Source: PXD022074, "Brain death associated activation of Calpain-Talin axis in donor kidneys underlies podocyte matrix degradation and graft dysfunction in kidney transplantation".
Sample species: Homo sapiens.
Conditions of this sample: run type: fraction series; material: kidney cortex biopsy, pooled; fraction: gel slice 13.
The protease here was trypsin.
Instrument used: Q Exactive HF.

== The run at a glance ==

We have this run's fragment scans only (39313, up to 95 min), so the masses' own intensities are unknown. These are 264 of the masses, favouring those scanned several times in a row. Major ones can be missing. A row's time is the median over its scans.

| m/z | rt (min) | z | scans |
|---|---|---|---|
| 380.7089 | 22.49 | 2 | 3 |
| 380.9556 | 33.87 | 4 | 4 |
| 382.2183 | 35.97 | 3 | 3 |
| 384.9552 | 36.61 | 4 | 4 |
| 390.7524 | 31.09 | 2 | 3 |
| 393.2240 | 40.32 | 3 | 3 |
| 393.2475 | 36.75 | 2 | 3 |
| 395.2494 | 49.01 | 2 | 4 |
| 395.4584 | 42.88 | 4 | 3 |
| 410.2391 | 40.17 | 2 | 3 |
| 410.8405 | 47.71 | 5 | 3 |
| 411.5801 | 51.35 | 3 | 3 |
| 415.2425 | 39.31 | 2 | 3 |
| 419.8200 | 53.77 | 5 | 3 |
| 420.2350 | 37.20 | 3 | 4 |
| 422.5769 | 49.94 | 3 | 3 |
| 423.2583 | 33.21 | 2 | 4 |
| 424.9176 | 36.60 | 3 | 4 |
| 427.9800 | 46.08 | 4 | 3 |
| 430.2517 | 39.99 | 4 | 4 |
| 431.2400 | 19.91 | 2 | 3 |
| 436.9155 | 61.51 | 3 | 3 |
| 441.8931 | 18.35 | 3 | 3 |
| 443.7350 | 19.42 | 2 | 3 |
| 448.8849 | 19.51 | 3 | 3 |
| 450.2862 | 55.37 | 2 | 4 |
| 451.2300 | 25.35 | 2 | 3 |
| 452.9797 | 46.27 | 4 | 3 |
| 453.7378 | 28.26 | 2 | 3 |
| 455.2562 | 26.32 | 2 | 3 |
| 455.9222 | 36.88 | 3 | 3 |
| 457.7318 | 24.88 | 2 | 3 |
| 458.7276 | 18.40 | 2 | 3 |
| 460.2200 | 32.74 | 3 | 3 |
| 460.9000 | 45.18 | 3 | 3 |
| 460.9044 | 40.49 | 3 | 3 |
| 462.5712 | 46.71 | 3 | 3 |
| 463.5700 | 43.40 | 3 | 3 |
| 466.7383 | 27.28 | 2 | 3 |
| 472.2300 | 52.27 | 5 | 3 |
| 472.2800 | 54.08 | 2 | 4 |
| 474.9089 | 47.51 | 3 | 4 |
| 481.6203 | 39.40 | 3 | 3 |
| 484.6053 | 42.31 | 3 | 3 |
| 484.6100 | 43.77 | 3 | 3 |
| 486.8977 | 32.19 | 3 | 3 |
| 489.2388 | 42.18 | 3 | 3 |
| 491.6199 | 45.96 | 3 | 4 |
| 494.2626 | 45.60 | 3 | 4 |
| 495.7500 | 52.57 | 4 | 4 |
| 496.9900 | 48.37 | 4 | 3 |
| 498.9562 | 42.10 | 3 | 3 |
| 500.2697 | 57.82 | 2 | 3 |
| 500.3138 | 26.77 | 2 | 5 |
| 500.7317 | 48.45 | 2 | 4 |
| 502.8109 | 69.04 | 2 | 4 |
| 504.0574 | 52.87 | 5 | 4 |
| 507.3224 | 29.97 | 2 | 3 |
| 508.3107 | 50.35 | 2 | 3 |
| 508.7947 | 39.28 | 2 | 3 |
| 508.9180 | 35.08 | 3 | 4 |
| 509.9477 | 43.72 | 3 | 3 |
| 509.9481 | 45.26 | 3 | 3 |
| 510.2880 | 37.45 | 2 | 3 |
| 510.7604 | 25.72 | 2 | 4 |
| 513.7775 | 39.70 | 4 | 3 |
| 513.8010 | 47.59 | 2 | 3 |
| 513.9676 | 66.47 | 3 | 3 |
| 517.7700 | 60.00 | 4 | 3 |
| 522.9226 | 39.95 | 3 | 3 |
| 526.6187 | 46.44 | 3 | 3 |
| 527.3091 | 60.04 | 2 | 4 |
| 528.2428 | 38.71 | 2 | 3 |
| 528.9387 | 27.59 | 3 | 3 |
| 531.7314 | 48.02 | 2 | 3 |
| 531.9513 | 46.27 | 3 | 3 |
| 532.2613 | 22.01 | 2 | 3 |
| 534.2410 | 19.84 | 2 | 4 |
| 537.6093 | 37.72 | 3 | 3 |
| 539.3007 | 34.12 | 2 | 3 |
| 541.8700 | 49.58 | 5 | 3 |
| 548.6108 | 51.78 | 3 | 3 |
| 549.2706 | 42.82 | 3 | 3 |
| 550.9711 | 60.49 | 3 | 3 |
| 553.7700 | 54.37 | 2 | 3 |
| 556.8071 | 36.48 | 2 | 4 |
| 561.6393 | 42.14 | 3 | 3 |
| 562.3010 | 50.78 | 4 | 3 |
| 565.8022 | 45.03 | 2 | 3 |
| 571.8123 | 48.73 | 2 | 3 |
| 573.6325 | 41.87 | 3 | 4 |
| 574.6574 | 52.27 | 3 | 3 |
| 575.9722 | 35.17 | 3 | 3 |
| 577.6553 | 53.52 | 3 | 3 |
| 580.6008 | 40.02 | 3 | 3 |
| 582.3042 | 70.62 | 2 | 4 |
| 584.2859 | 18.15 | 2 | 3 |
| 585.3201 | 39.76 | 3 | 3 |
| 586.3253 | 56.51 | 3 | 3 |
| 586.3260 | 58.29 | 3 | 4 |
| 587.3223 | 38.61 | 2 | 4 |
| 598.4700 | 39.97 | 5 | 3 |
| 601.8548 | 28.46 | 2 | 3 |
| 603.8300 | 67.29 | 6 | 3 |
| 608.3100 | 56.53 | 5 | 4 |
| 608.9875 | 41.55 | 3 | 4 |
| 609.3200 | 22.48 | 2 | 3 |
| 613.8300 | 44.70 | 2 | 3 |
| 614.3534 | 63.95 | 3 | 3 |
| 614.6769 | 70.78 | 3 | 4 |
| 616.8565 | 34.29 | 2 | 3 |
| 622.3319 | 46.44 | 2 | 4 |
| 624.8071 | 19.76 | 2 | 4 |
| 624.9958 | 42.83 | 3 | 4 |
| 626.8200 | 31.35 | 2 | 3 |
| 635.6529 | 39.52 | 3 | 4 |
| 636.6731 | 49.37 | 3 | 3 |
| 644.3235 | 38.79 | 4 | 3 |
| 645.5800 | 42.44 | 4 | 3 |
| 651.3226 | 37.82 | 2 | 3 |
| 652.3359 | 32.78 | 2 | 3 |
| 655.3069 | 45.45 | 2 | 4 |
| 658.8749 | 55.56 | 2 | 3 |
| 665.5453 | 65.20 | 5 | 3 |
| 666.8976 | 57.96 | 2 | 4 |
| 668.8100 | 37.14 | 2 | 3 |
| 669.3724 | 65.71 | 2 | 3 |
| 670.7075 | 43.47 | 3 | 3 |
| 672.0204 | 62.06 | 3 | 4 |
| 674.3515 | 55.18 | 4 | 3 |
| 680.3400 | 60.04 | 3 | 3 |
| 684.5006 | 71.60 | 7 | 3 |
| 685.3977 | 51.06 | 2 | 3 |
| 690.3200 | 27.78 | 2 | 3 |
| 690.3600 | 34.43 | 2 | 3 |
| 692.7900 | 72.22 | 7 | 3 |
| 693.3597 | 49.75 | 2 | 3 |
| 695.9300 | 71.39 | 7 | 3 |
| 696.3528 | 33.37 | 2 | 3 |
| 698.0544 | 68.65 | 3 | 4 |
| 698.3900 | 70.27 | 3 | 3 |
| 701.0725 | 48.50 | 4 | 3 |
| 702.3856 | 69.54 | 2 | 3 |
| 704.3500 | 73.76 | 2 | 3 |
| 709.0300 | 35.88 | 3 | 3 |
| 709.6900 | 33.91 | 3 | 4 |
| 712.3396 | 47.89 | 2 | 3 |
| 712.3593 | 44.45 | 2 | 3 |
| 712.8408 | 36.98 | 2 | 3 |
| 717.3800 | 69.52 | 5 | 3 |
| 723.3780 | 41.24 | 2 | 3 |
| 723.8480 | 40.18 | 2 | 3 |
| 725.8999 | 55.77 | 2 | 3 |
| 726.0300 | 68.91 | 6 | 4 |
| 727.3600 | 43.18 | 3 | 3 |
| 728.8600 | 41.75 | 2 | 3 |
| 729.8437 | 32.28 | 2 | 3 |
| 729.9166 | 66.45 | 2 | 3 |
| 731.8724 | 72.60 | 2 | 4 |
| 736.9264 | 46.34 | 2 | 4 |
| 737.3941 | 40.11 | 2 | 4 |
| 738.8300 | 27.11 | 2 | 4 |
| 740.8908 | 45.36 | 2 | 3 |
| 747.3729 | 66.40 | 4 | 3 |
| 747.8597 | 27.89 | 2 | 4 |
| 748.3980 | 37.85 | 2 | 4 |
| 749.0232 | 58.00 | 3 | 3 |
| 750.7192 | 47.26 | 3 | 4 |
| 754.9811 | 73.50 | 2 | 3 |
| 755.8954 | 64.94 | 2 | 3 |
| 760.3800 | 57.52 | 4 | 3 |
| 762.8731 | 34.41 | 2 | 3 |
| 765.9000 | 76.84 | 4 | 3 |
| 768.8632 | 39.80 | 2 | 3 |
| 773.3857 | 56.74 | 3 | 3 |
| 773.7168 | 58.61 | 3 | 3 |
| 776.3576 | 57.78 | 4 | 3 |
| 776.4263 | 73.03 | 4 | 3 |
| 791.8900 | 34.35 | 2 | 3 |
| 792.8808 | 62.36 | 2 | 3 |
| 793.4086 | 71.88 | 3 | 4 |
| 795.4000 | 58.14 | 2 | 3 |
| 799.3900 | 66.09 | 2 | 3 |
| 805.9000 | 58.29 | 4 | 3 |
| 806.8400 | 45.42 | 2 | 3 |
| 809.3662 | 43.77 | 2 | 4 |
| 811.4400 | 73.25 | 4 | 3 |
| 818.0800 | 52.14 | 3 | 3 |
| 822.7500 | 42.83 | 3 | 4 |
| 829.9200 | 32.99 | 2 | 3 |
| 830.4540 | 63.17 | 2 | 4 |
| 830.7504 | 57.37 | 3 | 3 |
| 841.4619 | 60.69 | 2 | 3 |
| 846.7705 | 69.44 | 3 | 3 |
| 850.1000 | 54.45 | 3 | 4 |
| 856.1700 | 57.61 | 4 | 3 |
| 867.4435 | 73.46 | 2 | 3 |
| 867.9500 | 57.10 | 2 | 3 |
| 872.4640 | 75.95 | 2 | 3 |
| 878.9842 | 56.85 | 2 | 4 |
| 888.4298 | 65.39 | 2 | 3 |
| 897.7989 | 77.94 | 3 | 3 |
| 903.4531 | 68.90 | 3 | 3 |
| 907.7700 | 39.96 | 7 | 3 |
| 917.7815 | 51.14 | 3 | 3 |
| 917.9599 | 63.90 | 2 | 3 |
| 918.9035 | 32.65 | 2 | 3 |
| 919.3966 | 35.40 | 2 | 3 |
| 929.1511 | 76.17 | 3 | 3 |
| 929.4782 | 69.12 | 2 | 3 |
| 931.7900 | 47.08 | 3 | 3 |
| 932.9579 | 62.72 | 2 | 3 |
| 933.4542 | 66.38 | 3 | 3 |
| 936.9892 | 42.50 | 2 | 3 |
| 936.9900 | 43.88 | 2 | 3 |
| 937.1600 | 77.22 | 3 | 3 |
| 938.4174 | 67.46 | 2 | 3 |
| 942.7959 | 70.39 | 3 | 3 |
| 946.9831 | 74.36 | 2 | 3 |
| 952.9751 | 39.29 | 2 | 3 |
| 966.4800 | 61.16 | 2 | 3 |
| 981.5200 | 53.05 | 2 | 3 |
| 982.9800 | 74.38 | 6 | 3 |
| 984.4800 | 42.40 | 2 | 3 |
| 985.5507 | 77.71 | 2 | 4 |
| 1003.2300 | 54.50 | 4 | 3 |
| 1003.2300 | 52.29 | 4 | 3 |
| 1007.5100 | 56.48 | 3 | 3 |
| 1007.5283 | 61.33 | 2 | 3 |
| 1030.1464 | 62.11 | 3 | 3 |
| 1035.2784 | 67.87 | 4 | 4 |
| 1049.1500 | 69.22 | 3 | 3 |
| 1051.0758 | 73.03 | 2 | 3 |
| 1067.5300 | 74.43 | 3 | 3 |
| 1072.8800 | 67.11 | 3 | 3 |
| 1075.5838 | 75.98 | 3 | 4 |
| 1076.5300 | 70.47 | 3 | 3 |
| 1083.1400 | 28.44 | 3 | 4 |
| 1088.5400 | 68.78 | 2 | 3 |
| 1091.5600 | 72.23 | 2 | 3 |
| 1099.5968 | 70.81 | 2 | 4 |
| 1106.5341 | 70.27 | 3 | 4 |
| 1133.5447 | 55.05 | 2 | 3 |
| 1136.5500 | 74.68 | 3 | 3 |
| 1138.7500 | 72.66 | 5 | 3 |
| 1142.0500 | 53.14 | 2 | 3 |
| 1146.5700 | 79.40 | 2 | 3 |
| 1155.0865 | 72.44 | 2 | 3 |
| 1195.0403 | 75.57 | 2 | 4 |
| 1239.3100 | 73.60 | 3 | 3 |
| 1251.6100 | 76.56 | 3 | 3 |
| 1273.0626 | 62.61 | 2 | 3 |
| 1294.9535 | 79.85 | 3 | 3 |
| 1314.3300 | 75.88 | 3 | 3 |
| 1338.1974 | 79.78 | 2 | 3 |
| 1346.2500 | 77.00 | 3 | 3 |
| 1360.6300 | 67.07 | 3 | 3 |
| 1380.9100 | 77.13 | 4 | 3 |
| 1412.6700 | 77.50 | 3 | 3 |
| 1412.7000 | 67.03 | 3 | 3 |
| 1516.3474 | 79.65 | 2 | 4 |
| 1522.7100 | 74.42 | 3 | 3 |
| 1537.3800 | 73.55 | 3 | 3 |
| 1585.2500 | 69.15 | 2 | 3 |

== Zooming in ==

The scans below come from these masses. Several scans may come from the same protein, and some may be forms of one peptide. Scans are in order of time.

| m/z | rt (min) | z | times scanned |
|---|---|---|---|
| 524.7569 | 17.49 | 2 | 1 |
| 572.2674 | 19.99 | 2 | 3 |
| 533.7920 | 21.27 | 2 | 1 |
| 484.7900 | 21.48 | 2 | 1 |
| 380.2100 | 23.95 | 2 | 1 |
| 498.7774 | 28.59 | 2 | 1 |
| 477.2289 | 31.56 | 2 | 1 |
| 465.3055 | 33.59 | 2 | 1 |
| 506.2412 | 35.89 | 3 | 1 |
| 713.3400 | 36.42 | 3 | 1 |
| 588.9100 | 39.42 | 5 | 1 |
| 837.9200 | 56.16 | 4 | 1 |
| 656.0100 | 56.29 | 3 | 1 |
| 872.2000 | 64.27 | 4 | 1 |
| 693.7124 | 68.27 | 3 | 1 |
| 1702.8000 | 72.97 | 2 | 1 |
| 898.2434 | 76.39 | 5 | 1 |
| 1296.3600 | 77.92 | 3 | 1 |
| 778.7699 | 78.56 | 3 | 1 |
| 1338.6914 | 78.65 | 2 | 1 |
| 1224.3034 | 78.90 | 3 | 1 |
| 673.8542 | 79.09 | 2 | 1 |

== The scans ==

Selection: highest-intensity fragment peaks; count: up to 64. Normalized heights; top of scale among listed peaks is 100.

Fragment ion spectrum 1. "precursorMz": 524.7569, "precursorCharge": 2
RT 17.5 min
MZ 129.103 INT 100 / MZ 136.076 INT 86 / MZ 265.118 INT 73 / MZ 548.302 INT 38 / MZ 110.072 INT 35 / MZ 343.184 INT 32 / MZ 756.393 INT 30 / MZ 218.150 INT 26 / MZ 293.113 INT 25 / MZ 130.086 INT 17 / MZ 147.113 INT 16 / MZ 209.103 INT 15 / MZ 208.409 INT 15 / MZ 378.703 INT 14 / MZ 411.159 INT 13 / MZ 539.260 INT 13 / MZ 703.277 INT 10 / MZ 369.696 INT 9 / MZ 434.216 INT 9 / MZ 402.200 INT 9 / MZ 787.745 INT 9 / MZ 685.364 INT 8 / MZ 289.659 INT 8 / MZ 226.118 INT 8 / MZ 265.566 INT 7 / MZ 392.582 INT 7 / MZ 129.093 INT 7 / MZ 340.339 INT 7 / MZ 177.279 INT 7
Possible sequences:
- YEAHSDKAK (prob. 0.99)
From: Vacuolar protein sorting-associated protein 4A (VPS4A, Q9UN37)
Peak assignments: 110.072 -> Imm-H, 129.103 -> y1-H2O+, 130.086 -> y1-NH3+, 136.076 -> Imm-Y, 147.113 -> y1+, 209.103 -> int. AH, 218.150 -> y2+, 265.118 -> a2+, 293.113 -> b2+, 343.184 -> y6++, 369.696 -> y7-H2O++, 378.703 -> y7++, 402.200 -> int. SDKA, 411.159 -> int. AHSD, 434.216 -> y8-H2O++, 548.302 -> y5+, 685.364 -> y6+, 703.277 -> b6+, 756.393 -> y7+

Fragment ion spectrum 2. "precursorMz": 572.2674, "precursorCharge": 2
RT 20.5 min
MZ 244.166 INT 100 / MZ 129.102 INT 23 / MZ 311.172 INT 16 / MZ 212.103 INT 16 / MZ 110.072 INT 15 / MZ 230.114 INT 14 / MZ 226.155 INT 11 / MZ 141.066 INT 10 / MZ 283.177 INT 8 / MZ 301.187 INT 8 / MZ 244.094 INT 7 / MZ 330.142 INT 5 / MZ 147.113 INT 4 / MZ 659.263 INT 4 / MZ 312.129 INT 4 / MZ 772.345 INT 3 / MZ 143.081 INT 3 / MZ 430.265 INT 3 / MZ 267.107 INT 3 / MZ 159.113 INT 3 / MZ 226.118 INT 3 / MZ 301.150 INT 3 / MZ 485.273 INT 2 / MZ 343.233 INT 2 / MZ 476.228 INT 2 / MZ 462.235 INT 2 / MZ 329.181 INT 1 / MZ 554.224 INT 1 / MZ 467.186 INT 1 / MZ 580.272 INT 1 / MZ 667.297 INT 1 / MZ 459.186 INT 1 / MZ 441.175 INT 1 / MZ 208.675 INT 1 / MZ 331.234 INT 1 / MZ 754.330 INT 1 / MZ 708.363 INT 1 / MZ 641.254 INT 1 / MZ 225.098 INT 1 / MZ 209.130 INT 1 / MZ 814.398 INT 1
Possible sequences:
- [Acetyl]-AEGETESPGPK (prob. 0.90)
From: Insulin-induced gene 2 protein (INSIG2, Q9Y5U4)
Peak assignments: 129.102 -> y1-H2O+, 147.113 -> y1+, 226.155 -> y2-H2O+, 244.166 -> y2+, 283.177 -> y3-H2O+, 301.187 -> y3+, 485.273 -> y5+

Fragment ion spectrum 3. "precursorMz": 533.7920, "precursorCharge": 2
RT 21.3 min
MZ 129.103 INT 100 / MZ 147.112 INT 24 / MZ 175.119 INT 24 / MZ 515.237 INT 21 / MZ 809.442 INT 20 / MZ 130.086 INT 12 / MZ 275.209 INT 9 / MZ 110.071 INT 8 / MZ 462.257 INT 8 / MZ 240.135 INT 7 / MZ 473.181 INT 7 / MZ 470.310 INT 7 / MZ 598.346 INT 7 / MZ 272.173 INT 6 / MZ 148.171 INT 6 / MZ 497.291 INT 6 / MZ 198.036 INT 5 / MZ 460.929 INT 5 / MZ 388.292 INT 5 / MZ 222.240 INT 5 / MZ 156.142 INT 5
Possible sequences:
- KEYEELKK (prob. 0.99)
From: GDP-fucose protein O-fucosyltransferase 2 (POFUT2, Q9Y2G5)
Peak assignments: 129.103 -> y1-H2O+, 130.086 -> y1-NH3+, 147.112 -> y1+, 240.135 -> b2-H2O+, 275.209 -> y2+, 388.292 -> y3+, 809.442 -> y6+

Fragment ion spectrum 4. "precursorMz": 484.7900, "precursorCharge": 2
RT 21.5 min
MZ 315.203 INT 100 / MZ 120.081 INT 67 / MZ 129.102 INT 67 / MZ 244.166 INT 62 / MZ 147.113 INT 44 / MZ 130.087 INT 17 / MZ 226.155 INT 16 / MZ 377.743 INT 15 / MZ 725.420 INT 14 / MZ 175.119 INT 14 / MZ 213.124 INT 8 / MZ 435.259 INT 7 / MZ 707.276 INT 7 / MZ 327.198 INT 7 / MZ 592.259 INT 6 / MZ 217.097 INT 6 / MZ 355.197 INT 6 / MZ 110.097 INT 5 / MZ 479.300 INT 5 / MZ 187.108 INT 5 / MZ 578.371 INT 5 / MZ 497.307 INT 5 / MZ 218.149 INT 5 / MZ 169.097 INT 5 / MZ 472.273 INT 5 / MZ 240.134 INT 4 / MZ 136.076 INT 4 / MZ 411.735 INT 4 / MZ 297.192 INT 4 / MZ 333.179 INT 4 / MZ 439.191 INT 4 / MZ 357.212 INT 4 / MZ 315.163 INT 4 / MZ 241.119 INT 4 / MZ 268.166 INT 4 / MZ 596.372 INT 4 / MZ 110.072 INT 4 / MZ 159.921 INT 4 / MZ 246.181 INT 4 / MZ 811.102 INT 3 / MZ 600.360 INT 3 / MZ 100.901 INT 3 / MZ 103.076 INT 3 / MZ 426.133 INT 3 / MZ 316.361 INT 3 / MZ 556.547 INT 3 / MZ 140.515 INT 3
Possible sequences:
- [Delta:H(2)C(2)]-VDKKVEPK (prob. 0.70)
- something else (prob. 0.30)
From: Immunoglobulin gamma-1 heavy chain (P0DOX5) (or a close relative), if the peptide is right
Peak assignments: 129.102 -> y1-H2O+, 130.087 -> y1-NH3+, 147.113 -> y1+, 213.124 -> a2+, 226.155 -> y2-H2O+, 241.119 -> b2+, 244.166 -> y2+, 355.197 -> y3-H2O+, 357.212 -> int. KVE, 411.735 -> b7++, 472.273 -> y4+, 479.300 -> b4-H2O+, 497.307 -> b4+, 578.371 -> b5-H2O+, 596.372 -> b5+, 600.360 -> y5+, 725.420 -> b6+

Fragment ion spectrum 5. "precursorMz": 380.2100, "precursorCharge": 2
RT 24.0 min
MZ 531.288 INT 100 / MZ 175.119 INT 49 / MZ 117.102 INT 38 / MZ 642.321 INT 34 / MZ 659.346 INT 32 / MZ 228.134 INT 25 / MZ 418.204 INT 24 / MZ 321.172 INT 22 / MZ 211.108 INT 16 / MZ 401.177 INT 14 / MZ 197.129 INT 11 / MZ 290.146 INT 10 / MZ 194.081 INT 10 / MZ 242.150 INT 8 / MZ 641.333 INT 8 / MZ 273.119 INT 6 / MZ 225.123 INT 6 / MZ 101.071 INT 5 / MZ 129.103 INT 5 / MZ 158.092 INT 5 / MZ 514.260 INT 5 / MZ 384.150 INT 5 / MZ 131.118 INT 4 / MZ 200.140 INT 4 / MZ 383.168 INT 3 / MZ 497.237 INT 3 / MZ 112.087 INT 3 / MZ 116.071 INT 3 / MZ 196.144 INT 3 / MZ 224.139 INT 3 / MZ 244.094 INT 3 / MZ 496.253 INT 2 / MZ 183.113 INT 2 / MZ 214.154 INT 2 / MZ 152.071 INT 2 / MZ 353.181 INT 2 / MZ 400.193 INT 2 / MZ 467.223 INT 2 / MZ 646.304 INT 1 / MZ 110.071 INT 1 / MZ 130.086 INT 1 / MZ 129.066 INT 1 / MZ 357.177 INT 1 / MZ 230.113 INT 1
Possible sequences: unidentified

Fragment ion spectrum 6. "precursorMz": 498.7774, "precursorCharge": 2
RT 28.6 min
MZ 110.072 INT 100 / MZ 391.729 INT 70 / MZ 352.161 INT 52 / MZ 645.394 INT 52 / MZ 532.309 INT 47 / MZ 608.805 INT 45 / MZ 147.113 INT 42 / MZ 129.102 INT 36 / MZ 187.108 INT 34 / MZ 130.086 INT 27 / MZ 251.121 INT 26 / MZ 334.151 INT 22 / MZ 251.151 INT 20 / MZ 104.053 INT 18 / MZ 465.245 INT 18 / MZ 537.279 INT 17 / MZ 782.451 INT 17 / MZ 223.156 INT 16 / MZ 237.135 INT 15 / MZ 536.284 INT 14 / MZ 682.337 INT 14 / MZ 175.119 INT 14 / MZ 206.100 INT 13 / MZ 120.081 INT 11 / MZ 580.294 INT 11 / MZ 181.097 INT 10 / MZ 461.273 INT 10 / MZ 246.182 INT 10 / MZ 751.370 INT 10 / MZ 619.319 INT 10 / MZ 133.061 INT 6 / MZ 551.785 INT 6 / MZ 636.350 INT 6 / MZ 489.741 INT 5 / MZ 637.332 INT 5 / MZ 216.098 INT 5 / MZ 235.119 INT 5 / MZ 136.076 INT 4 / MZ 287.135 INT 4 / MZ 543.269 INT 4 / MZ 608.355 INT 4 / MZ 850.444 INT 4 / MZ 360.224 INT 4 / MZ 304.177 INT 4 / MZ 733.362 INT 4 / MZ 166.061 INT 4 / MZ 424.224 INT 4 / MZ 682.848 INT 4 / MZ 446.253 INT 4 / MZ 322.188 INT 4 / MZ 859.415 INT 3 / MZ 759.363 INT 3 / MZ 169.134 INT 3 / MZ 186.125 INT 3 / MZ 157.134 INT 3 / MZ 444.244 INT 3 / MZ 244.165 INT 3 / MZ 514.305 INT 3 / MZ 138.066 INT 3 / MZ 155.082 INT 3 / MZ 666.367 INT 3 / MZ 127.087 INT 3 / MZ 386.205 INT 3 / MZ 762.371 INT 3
Possible sequences:
- DVHLATNVK (prob. 0.99)
From: UDP-glucuronosyltransferase 3A1 (UGT3A1, Q6NUS8)
Peak assignments: 110.072 -> Imm-H, 129.102 -> y1-H2O+, 130.086 -> y1-NH3+, 147.113 -> y1+, 187.108 -> a2+, 216.098 -> int. TN, 223.156 -> int. HL-CO, 237.135 -> int. VH, 246.182 -> y2+, 251.151 -> int. HL, 287.135 -> int. ATN, 322.188 -> int. HLA, 334.151 -> b3-H2O+, 352.161 -> b3+, 360.224 -> y3+, 386.205 -> int. ATNV, 391.729 -> y7++, 444.244 -> y4-NH3+, 461.273 -> y4+, 465.245 -> b4+, 514.305 -> y5-H2O+, 532.309 -> y5+, 536.284 -> b5+, 619.319 -> b6-H2O+, 637.332 -> b6+, 645.394 -> y6+, 733.362 -> b7-H2O+, 751.370 -> b7+, 782.451 -> y7+, 850.444 -> b8+

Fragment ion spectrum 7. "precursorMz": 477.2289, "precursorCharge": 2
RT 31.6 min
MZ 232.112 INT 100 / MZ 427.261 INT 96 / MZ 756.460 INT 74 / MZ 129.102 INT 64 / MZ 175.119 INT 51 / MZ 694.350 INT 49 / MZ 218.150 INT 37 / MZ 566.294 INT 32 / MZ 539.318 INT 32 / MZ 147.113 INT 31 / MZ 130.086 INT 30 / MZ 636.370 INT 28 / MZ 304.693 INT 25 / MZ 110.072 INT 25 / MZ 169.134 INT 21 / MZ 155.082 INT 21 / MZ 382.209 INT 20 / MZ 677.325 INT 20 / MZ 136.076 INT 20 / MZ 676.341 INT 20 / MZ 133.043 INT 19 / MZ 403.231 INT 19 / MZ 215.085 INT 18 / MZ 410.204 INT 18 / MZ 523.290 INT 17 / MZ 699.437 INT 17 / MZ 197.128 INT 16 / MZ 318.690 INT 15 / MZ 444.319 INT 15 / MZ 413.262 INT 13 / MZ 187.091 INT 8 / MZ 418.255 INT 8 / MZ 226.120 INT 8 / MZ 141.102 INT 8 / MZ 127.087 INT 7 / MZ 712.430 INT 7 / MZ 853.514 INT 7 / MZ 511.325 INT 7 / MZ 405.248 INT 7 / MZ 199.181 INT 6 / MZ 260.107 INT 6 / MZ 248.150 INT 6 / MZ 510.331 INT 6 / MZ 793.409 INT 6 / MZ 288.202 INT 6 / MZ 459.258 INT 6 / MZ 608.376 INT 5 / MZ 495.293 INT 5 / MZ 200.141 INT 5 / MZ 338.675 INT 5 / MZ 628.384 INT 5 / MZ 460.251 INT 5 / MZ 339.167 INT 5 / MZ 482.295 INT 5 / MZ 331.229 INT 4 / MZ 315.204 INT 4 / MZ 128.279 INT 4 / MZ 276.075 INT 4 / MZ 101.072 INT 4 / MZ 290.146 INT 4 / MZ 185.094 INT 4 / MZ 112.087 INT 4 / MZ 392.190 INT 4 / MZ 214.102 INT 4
Possible sequences:
- C[Carbamidomethyl]VQYLDR (prob. 0.99)
From: Vacuolar protein sorting-associated protein 4A (VPS4A, Q9UN37)
Peak assignments: 101.072 -> Imm-Q, 112.087 -> Imm-R-NH3, 133.043 -> a1+, 136.076 -> Imm-Y, 175.119 -> y1+, 232.112 -> a2+, 260.107 -> b2+, 290.146 -> y2+, 338.675 -> y5-H2O++, 339.167 -> y5-NH3++, 403.231 -> y3+, 566.294 -> y4+, 676.341 -> y5-H2O+, 677.325 -> y5-NH3+, 694.350 -> y5+

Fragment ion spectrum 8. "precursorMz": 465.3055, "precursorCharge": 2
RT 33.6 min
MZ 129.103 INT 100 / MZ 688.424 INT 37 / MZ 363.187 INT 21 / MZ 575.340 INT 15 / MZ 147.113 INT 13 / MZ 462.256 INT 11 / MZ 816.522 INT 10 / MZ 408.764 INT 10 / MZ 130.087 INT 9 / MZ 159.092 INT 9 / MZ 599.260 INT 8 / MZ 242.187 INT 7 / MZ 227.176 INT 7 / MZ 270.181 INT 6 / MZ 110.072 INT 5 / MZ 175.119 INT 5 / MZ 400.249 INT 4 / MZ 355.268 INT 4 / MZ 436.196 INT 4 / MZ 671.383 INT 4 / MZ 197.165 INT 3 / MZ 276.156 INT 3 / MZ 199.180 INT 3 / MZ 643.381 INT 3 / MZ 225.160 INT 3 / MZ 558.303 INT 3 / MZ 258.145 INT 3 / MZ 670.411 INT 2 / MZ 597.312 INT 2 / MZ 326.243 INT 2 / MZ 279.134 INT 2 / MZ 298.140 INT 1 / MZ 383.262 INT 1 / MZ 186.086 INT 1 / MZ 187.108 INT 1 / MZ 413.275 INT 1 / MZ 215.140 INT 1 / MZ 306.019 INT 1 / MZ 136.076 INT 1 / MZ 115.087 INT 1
Possible sequences:
- IKLLVSEK (prob. 0.99)
From: Acyl-coenzyme A synthetase ACSM2B, mitochondrial (ACSM2B, Q68CK6) (or a close relative)
Peak assignments: 129.103 -> y1-H2O+, 130.087 -> y1-NH3+, 147.113 -> y1+, 187.108 -> int. VS, 199.180 -> int. LL-CO, 225.160 -> b2-NH3+, 227.176 -> int. LL, 242.187 -> b2+, 258.145 -> y2-H2O+, 276.156 -> y2+, 326.243 -> int. LLV, 355.268 -> b3+, 363.187 -> y3+, 400.249 -> y7-NH3++, 408.764 -> y7++, 413.275 -> int. LLVS, 462.256 -> y4+, 575.340 -> y5+, 670.411 -> y6-H2O+, 688.424 -> y6+, 816.522 -> y7+

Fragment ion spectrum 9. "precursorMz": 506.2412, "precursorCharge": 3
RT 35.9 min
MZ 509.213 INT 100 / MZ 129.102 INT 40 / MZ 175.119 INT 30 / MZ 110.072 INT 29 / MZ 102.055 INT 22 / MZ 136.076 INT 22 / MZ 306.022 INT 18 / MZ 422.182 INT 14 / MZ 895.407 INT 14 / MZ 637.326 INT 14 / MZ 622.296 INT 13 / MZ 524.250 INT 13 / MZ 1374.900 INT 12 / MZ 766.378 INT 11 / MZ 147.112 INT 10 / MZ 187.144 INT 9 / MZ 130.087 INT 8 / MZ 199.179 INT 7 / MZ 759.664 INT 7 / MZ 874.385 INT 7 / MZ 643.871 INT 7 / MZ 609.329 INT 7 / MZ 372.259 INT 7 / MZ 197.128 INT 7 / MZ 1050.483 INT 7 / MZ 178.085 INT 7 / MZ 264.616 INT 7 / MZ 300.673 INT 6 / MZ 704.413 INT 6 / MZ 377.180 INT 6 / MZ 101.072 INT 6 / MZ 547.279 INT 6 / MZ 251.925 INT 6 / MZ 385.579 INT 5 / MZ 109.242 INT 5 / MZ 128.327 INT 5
Possible sequences:
- LTDHGLEEISSC[Carbamidomethyl]R (prob. 0.99)
From: STAM-binding protein (STAMBP, O95630)
Peak assignments: 102.055 -> Imm-E, 110.072 -> Imm-H, 175.119 -> y1+, 187.144 -> a2+, 197.128 -> b2-H2O+, 422.182 -> y3+, 509.213 -> y4+, 524.250 -> b5+, 622.296 -> y5+, 637.326 -> b6+, 766.378 -> b7+, 895.407 -> b8+, 1050.483 -> y9+

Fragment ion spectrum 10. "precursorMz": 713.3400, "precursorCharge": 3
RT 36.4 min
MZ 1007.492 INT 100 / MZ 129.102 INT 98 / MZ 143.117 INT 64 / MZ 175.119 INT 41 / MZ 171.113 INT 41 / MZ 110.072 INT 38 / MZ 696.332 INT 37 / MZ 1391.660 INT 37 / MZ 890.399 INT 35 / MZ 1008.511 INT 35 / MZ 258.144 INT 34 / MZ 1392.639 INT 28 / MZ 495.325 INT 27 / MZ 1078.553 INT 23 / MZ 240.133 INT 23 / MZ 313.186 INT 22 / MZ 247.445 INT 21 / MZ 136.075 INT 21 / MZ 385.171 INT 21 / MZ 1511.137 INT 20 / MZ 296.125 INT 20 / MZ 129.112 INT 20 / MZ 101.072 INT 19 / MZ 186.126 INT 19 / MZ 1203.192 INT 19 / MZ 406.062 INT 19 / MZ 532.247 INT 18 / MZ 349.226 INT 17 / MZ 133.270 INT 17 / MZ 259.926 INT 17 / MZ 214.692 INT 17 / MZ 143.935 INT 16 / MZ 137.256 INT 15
Possible sequences:
- VASMAQSAPSEAPSC[Carbamidomethyl]SPFGKK as its M+1 isotope (prob. 0.85)
- something else (prob. 0.15)
From: 55 kDa erythrocyte membrane protein (MPP1, Q00013)
Peak assignments: 101.072 -> Imm-Q, 129.102 -> y1-H2O+, 143.117 -> a2+, 171.113 -> b2+, 240.133 -> b3-H2O+, 258.144 -> b3+, 385.171 -> int. APSE, 696.332 -> y13++, 1007.492 -> y9+, 1391.660 -> y13+

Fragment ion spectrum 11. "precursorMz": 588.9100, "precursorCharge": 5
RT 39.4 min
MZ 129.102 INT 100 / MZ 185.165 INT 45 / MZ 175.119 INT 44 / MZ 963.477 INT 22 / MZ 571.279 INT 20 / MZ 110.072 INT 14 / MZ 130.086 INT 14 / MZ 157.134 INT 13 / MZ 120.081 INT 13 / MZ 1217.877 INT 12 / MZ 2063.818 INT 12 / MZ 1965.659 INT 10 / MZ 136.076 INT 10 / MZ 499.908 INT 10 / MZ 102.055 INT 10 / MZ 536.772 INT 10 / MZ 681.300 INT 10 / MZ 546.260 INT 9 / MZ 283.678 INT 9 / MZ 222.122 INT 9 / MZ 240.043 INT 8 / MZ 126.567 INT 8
Possible sequences: no peptide assigned

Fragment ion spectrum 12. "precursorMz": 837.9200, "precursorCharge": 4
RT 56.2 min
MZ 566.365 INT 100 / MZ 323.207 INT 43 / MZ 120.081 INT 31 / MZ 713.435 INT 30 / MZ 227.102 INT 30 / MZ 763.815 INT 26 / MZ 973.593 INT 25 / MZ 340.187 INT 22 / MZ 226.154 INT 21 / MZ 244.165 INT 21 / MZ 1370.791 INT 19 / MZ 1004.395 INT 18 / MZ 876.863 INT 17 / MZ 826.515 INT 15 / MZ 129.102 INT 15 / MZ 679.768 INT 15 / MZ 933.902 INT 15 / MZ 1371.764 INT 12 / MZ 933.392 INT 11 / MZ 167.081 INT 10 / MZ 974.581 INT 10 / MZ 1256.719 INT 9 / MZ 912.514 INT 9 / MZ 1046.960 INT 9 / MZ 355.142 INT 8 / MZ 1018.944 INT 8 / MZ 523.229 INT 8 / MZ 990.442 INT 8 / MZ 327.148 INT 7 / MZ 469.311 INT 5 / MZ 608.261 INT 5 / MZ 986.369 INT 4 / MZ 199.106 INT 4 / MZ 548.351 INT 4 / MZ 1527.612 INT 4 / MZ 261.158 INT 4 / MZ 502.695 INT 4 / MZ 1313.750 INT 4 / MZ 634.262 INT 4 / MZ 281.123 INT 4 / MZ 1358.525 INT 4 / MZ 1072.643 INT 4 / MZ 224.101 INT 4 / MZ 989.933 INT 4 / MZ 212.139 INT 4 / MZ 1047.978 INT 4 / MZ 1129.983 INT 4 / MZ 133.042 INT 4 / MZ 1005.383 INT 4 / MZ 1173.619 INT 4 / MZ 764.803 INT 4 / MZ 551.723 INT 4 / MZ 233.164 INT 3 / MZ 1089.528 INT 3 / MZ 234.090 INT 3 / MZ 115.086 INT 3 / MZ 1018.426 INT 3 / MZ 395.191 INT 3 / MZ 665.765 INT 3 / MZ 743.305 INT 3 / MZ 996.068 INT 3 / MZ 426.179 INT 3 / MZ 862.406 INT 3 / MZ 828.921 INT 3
Possible sequences:
- SC[Propionamide]DKTHTC[Carbamidomethyl]PPC[Carbamidomethyl]PAPELLGGPSVFLFPPKPK (prob. 0.70)
- something else (prob. 0.30)
From: Immunoglobulin gamma-1 heavy chain (P0DOX5) (or a close relative), if the peptide is right
Peak assignments: 120.081 -> Imm-F, 129.102 -> y1-H2O+, 133.042 -> Imm-C(cam), 199.106 -> int. PE-CO, 226.154 -> y2-H2O+, 227.102 -> int. PE, 233.164 -> int. FL-CO, 234.090 -> a2+, 244.165 -> y2+, 261.158 -> int. FL, 323.207 -> int. PPK, 340.187 -> int. PEL, 355.142 -> int. C[Carbamidomethyl]PP, 395.191 -> int. PAPE, 426.179 -> int. PC[Carbamidomethyl]PA, 469.311 -> y4+, 502.695 -> b8++, 523.229 -> int. PPC[Carbamidomethyl]PA, 566.365 -> y5+, 679.768 -> b11++, 713.435 -> y6+, 743.305 -> b6+, 763.815 -> b13++, 826.515 -> y7+, 876.863 -> b15++, 933.392 -> b16++, 933.902 -> b16++ 13C, 973.593 -> y8+, 986.369 -> b8-H2O+, 989.933 -> b17++, 990.442 -> b17++ 13C, 996.068 -> y19++, 1004.395 -> b8+, 1046.960 -> b19++, 1072.643 -> y9+, 1129.983 -> b21-H2O++, 1256.719 -> y11+, 1313.750 -> y12+, 1358.525 -> b11+, 1370.791 -> y13+

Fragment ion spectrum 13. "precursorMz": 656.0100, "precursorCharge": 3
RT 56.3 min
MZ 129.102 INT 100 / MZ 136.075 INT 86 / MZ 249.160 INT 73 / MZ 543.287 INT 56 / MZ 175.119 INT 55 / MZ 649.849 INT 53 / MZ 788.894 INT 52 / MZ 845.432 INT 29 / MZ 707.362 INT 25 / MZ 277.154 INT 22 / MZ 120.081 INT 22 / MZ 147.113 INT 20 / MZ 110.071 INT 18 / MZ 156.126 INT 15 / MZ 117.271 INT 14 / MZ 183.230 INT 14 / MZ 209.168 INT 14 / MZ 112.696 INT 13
Possible sequences:
- YLLYDVNPPEGFNLRR (prob. 0.90)
From: GDP-fucose protein O-fucosyltransferase 2 (POFUT2, Q9Y2G5)
Peak assignments: 120.081 -> Imm-F, 136.075 -> Imm-Y, 175.119 -> y1+, 249.160 -> a2+, 277.154 -> b2+, 649.849 -> y11++, 707.362 -> y12++, 788.894 -> y13++, 845.432 -> y14++

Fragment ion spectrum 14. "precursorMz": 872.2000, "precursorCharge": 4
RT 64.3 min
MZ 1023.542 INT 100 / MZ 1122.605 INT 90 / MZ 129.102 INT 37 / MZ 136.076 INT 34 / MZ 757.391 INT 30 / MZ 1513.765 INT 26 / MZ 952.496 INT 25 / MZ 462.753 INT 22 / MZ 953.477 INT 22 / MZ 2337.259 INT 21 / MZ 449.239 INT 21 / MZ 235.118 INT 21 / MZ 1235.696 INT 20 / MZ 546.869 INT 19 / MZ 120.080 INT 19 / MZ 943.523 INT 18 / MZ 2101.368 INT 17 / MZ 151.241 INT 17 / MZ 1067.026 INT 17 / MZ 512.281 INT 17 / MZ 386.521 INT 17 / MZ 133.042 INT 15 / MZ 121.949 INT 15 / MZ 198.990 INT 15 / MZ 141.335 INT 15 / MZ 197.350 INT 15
Possible sequences:
- VPDRLEELAVIC[Carbamidomethyl]ANYDIPHIVNNAYGVQSSK as its M+1 isotope (prob. 0.55)
- something else (prob. 0.45)
From: O-phosphoseryl-tRNA(Sec) selenium transferase (SEPSECS, Q9HD40), if the peptide is right
Peak assignments: 129.102 -> y1-H2O+, 133.042 -> Imm-C(cam), 136.076 -> Imm-Y, 235.118 -> int. PH, 449.239 -> y4+, 512.281 -> b9++, 757.391 -> y14++, 952.496 -> b8+, 953.477 -> y9+, 1023.542 -> b9+, 1122.605 -> b10+, 1235.696 -> b11+, 1513.765 -> y14+

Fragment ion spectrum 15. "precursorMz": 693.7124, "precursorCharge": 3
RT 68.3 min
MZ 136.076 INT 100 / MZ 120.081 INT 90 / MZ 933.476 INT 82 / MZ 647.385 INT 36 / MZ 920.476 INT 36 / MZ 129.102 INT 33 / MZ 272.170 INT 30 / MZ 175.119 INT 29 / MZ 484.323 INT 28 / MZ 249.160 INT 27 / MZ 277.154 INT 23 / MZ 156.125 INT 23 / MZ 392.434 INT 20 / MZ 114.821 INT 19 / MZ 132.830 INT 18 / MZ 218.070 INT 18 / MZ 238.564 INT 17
Possible sequences:
- SMVFKDVLLLGNDYIVPR (prob. 0.90)
From: Hepatocyte nuclear factor 4-alpha (HNF4A, P41235)
Peak assignments: 120.081 -> Imm-F, 136.076 -> Imm-Y, 175.119 -> y1+, 249.160 -> int. YI-CO, 272.170 -> y2+, 277.154 -> int. YI, 484.323 -> y4+, 647.385 -> y5+, 920.476 -> b8+, 933.476 -> y8+

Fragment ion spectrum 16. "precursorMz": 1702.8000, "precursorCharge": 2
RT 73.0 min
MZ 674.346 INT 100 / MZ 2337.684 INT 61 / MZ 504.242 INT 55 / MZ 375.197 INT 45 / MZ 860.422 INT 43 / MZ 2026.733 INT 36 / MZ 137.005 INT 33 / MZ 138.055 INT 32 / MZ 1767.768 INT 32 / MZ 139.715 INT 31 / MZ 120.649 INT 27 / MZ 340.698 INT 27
Possible sequences:
- VNYGQSTDINAFVGAVSLSC[Carbamidomethyl]SDSGLWAVEGGNK as its M+2 isotope (prob. 0.35)
- VN[Deamidated]YGQSTDINAFVGAVSLSC[Carbamidomethyl]SDSGLWAVEGGNK as its M+1 isotope (prob. 0.10)
- VNYGQSTDIN[Deamidated]AFVGAVSLSC[Carbamidomethyl]SDSGLWAVEGGNK as its M+1 isotope (prob. 0.10)
- something else (prob. 0.45)
From: Prenylcysteine oxidase 1 (PCYOX1, Q9UHG3), if the peptide is right
Peak assignments, assuming the first: 375.197 -> y4+, 504.242 -> y5+, 674.346 -> y7+, 860.422 -> y8+

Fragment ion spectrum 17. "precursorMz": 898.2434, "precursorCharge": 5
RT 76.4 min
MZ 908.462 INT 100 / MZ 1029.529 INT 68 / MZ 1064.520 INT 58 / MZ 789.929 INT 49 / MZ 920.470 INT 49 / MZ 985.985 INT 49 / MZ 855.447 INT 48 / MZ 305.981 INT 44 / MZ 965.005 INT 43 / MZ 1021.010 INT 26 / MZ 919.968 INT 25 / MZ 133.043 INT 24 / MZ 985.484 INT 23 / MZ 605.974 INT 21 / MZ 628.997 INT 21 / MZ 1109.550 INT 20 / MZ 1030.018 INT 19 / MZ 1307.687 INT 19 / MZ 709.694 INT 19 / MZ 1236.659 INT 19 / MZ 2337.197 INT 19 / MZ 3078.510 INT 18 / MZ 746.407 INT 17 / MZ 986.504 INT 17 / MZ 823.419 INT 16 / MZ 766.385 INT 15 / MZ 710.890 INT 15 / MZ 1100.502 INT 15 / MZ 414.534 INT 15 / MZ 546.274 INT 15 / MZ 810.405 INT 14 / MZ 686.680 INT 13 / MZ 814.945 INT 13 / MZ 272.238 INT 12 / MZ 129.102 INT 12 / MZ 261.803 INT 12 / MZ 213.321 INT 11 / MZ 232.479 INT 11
Possible sequences:
- C[Carbamidomethyl]PSIILHDRLYYLNGIEC[Carbamidomethyl]AASAMEMSAIAAHNAALLAYHR (prob. 0.90)
From: Prenylcysteine oxidase 1 (PCYOX1, Q9UHG3)
Peak assignments: 133.043 -> a1+, 546.274 -> y4+, 605.974 -> b15+++, 686.680 -> b17+++, 710.890 -> y13++, 746.407 -> y14++, 766.385 -> b12++, 789.929 -> y15++, 855.447 -> y16++, 908.462 -> b15++, 919.968 -> y17++, 920.470 -> y17++ 13C, 965.005 -> b16++, 985.484 -> y18++, 985.985 -> y18++ 13C, 1021.010 -> y19++, 1029.529 -> b17++, 1064.520 -> y20++, 1109.550 -> b18++, 1236.659 -> y11+, 1307.687 -> y12+

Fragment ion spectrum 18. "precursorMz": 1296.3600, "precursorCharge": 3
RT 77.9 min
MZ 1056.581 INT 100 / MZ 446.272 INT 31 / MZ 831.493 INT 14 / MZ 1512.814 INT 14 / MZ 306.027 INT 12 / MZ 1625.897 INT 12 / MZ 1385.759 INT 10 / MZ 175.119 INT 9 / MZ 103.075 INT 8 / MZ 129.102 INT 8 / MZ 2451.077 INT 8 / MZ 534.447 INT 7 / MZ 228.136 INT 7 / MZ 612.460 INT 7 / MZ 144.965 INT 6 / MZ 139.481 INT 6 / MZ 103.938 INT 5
Possible sequences:
- IKTEFLVQMQGVGNNNDGTLVLGATNIPWVLDSAIR as its M+3 isotope (prob. 0.45)
- something else (prob. 0.55)
From: Vacuolar protein sorting-associated protein 4A (VPS4A, Q9UN37), if the peptide is right
Peak assignments: 175.119 -> y1+, 228.136 -> int. VQ, 446.272 -> y4+, 831.493 -> b7+, 1056.581 -> y9+, 1512.814 -> y14+, 1625.897 -> y15+

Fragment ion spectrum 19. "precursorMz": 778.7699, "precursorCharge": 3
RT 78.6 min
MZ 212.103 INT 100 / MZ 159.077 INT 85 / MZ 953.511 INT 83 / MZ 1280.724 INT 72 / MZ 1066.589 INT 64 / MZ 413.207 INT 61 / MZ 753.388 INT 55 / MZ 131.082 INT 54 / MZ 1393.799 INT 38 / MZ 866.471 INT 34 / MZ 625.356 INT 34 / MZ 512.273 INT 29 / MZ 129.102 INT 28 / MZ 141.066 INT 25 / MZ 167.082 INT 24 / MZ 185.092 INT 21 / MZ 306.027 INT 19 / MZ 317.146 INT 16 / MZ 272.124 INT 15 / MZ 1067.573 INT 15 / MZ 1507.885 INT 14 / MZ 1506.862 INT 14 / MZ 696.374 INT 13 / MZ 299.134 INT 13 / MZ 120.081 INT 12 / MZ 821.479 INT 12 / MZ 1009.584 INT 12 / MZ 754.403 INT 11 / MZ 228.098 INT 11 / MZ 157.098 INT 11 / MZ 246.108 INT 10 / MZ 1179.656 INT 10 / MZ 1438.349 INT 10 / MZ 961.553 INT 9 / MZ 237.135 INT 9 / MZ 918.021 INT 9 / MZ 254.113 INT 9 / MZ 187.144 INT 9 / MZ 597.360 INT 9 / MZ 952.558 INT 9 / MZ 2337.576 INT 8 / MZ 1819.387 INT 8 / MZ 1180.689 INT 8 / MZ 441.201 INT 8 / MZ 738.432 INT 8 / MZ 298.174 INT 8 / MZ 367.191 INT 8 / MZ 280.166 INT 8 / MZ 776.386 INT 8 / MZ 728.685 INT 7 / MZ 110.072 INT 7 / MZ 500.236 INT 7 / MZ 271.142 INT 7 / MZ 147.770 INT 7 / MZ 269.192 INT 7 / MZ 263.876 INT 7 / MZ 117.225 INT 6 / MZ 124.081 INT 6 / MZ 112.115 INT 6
Possible sequences:
- ASASPSLDVLITLLSLGSNGYKK (prob. 0.99)
From: O-phosphoseryl-tRNA(Sec) selenium transferase (SEPSECS, Q9HD40)
Peak assignments: 129.102 -> y1-H2O+, 131.082 -> a2+, 141.066 -> b2-H2O+, 157.098 -> int. SP-CO, 159.077 -> b2+, 167.082 -> int. SP-H2O, 185.092 -> int. SP, 212.103 -> b3-H2O+, 228.098 -> int. SAS-H2O, 246.108 -> int. SAS, 254.113 -> int. SPS-H2O, 272.124 -> int. SPS, 280.166 -> int. PSL-H2O, 298.174 -> int. PSL, 299.134 -> b4-H2O+, 317.146 -> b4+, 413.207 -> int. PSLD, 512.273 -> int. PSLDV, 625.356 -> int. PSLDVL, 696.374 -> y6+, 753.388 -> y7+, 866.471 -> y8+, 952.558 -> y18-NH3++, 953.511 -> y9+, 1009.584 -> y19++, 1066.589 -> y10+, 1179.656 -> y11+, 1280.724 -> y12+, 1393.799 -> y13+, 1506.862 -> y14+

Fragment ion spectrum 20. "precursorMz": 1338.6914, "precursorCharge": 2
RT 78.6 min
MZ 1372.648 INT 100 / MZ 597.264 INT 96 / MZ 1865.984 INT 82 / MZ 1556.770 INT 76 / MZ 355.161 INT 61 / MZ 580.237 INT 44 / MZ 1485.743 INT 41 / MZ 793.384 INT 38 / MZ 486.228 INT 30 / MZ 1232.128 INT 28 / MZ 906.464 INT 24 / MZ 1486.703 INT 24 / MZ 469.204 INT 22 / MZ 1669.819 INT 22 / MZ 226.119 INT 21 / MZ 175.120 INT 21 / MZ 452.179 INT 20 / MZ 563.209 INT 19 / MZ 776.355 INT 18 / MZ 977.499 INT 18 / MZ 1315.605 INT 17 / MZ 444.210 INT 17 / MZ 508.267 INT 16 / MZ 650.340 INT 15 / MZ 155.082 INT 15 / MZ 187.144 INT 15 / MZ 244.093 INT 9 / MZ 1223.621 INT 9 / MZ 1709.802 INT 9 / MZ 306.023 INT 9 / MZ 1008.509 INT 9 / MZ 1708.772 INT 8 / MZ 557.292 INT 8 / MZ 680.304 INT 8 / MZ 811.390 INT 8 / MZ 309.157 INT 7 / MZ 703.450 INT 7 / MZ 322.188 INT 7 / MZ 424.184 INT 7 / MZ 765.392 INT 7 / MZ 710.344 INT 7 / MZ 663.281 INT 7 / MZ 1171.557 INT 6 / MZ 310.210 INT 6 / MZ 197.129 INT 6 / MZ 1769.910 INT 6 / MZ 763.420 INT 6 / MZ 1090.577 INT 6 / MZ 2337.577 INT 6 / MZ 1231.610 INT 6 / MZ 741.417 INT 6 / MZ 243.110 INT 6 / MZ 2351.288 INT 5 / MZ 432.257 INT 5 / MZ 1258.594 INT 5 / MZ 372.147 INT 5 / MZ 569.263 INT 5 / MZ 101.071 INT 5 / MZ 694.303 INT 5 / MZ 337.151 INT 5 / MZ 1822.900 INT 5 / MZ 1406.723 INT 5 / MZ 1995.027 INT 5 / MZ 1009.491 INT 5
Possible sequences:
- TIPGAENQPVIAIGGSYGGMLAAWFR (prob. 0.99)
From: Lysosomal Pro-X carboxypeptidase (PRCP, P42785)
Peak assignments: 101.071 -> Imm-Q, 155.082 -> int. PG, 175.120 -> y1+, 187.144 -> a2+, 197.129 -> b2-H2O+, 226.119 -> int. QP, 243.110 -> int. NQ, 244.093 -> int. EN, 310.210 -> int. PVI, 322.188 -> y2+, 355.161 -> int. PGAE, 469.204 -> int. ENQP, 508.267 -> y3+, 597.264 -> int. PGAENQ, 650.340 -> y5+, 763.420 -> y6+, 793.384 -> b8-H2O+, 811.390 -> b8+, 1008.509 -> y9+, 1171.557 -> y10+, 1231.610 -> y24++, 1258.594 -> y11+, 1315.605 -> y12+, 1372.648 -> y13+, 1485.743 -> y14+, 1556.770 -> y15+, 1669.819 -> y16+, 1865.984 -> y18+

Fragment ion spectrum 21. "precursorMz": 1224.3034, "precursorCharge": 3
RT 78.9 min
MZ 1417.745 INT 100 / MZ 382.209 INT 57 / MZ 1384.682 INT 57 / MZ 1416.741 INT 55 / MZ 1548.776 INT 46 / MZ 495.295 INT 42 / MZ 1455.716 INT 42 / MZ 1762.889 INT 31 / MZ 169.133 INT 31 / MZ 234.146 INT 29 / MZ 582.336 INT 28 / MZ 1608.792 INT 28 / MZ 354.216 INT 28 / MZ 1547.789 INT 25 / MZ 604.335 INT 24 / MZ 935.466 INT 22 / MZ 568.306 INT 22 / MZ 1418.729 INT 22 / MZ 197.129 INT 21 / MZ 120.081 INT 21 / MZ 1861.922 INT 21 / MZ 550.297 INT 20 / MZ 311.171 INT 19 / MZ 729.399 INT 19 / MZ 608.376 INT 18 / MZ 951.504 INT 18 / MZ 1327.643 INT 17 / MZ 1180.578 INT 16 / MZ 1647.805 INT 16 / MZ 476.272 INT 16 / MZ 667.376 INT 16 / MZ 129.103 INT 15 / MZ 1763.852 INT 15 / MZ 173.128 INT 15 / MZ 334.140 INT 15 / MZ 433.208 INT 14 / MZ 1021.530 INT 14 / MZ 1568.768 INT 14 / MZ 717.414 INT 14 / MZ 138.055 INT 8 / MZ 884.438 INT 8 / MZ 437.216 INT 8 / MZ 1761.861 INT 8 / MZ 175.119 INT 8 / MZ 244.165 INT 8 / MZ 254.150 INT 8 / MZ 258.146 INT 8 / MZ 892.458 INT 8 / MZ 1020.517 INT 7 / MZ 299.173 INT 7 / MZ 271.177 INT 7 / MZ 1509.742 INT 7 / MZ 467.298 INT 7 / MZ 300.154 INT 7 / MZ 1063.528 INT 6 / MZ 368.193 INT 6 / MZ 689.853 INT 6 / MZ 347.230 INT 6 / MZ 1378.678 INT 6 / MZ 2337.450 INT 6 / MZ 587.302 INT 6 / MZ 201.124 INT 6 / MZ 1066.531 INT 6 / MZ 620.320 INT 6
Possible sequences:
- IDAFVQSLDKNFMVPVGGAIIAGFNDSFIQEISK (prob. 0.99)
From: O-phosphoseryl-tRNA(Sec) selenium transferase (SEPSECS, Q9HD40)
Peak assignments: 120.081 -> Imm-F, 129.103 -> y1-H2O+, 201.124 -> a2+, 234.146 -> y2+, 254.150 -> int. PVG, 299.173 -> int. GGAI, 300.154 -> b3+, 311.171 -> int. PVGG, 334.140 -> int. DAF, 347.230 -> y3+, 382.209 -> int. PVGGA, 433.208 -> int. DAFV, 476.272 -> y4+, 495.295 -> int. PVGGAI, 550.297 -> b10-H2O++, 587.302 -> y5-NH3+, 604.335 -> y5+, 689.853 -> b12++, 717.414 -> y6+, 951.504 -> y8+, 1066.531 -> y9+, 1180.578 -> y10+, 1327.643 -> y11+, 1378.678 -> b12+, 1384.682 -> y12+, 1455.716 -> y13+, 1509.742 -> b13+, 1568.768 -> y14+, 1608.792 -> b14+, 1762.889 -> b33++, 1861.922 -> b17+

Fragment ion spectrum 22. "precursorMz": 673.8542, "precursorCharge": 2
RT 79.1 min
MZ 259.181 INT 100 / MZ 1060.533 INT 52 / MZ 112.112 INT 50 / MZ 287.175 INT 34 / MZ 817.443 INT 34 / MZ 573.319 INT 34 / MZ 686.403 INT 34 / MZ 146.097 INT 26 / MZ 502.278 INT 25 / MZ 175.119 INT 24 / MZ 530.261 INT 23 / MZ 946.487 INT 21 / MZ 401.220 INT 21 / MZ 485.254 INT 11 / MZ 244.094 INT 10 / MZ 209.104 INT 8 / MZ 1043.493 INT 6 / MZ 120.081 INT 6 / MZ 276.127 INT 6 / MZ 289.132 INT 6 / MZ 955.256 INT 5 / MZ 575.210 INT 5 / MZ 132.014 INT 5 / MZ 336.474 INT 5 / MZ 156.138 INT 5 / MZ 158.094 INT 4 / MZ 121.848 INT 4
Possible sequences:
- [Delta:H(2)C(2)]-FLNEMIAPVMR (prob. 0.85)
- something else (prob. 0.15)
From: Prenylcysteine oxidase 1 (PCYOX1, Q9UHG3)
Peak assignments: 120.081 -> Imm-F, 146.097 -> a1+, 158.094 -> y1-NH3+, 175.119 -> y1+, 244.094 -> int. NE, 259.181 -> a2+, 287.175 -> b2+, 289.132 -> y2-NH3+, 401.220 -> b3+, 485.254 -> y4-NH3+, 502.278 -> y4+, 530.261 -> b4+, 573.319 -> y5+, 686.403 -> y6+, 817.443 -> y7+, 946.487 -> y8+, 1043.493 -> y9-NH3+, 1060.533 -> y9+

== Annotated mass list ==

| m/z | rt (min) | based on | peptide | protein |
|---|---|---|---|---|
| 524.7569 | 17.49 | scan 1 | YEAHSDKAK | VPS4A |
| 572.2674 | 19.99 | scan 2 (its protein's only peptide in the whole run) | [Acetyl]-AEGETESPGPK | INSIG2 (rests on one peptide) |
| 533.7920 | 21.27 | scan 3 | KEYEELKK | POFUT2 |
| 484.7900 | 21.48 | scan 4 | [Delta:H(2)C(2)]-VDKKVEPK (uncertain) | Immunoglobulin gamma-1 heavy chain (P0DOX5) (or a close relative), if the peptide is right |
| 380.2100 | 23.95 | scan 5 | no label | - |
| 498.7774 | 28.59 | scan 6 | DVHLATNVK | UGT3A1 |
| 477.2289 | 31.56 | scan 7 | C[Carbamidomethyl]VQYLDR | VPS4A |
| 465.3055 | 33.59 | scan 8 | IKLLVSEK | ACSM2B (or a close relative) |
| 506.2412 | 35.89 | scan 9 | LTDHGLEEISSC[Carbamidomethyl]R | STAMBP |
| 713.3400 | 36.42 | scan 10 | VASMAQSAPSEAPSC[Carbamidomethyl]SPFGKK as its M+1 isotope | MPP1 |
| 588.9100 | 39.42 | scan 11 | no label | - |
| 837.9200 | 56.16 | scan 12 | SC[Propionamide]DKTHTC[Carbamidomethyl]PPC[Carbamidomethyl]PAPELLGGPSVFLFPPKPK (uncertain) | Immunoglobulin gamma-1 heavy chain (P0DOX5) (or a close relative), if the peptide is right |
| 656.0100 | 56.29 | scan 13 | YLLYDVNPPEGFNLRR | POFUT2 |
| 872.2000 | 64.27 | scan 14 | VPDRLEELAVIC[Carbamidomethyl]ANYDIPHIVNNAYGVQSSK as its M+1 isotope (uncertain) | SEPSECS, if the peptide is right |
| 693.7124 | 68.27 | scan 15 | SMVFKDVLLLGNDYIVPR | HNF4A |
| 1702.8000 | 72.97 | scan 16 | VNYGQSTDINAFVGAVSLSC[Carbamidomethyl]SDSGLWAVEGGNK as its M+2 isotope (only a guess) | PCYOX1, if the peptide is right |
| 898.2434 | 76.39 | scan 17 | C[Carbamidomethyl]PSIILHDRLYYLNGIEC[Carbamidomethyl]AASAMEMSAIAAHNAALLAYHR | PCYOX1 |
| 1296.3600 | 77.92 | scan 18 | IKTEFLVQMQGVGNNNDGTLVLGATNIPWVLDSAIR as its M+3 isotope (only a guess) | VPS4A, if the peptide is right |
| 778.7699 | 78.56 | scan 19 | ASASPSLDVLITLLSLGSNGYKK | SEPSECS |
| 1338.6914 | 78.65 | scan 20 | TIPGAENQPVIAIGGSYGGMLAAWFR | PRCP |
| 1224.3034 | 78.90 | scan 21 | IDAFVQSLDKNFMVPVGGAIIAGFNDSFIQEISK | SEPSECS |
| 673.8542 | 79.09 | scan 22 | [Delta:H(2)C(2)]-FLNEMIAPVMR | PCYOX1 |

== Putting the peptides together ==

- Scans 1 and 7: 2 peptides of Vacuolar protein sorting-associated protein 4A (VPS4A, Q9UN37). These scans cover residues 45-53 and 60-66 of its 437 residues. Scan 18 may belong here too.
- Scans 3 and 13: 2 peptides of GDP-fucose protein O-fucosyltransferase 2 (POFUT2, Q9Y2G5). These scans cover residues 45-60 and 337-344 of its 429 residues.
- Scans 17 and 22: 2 peptides of Prenylcysteine oxidase 1 (PCYOX1, Q9UHG3). These scans cover residues 212-222 and 445-484 of its 505 residues. Scan 16 may belong here too.
- Scans 19 and 21: 2 peptides of O-phosphoseryl-tRNA(Sec) selenium transferase (SEPSECS, Q9HD40). These scans cover residues 275-308 and 314-336 of its 501 residues. Scan 14 may belong here too.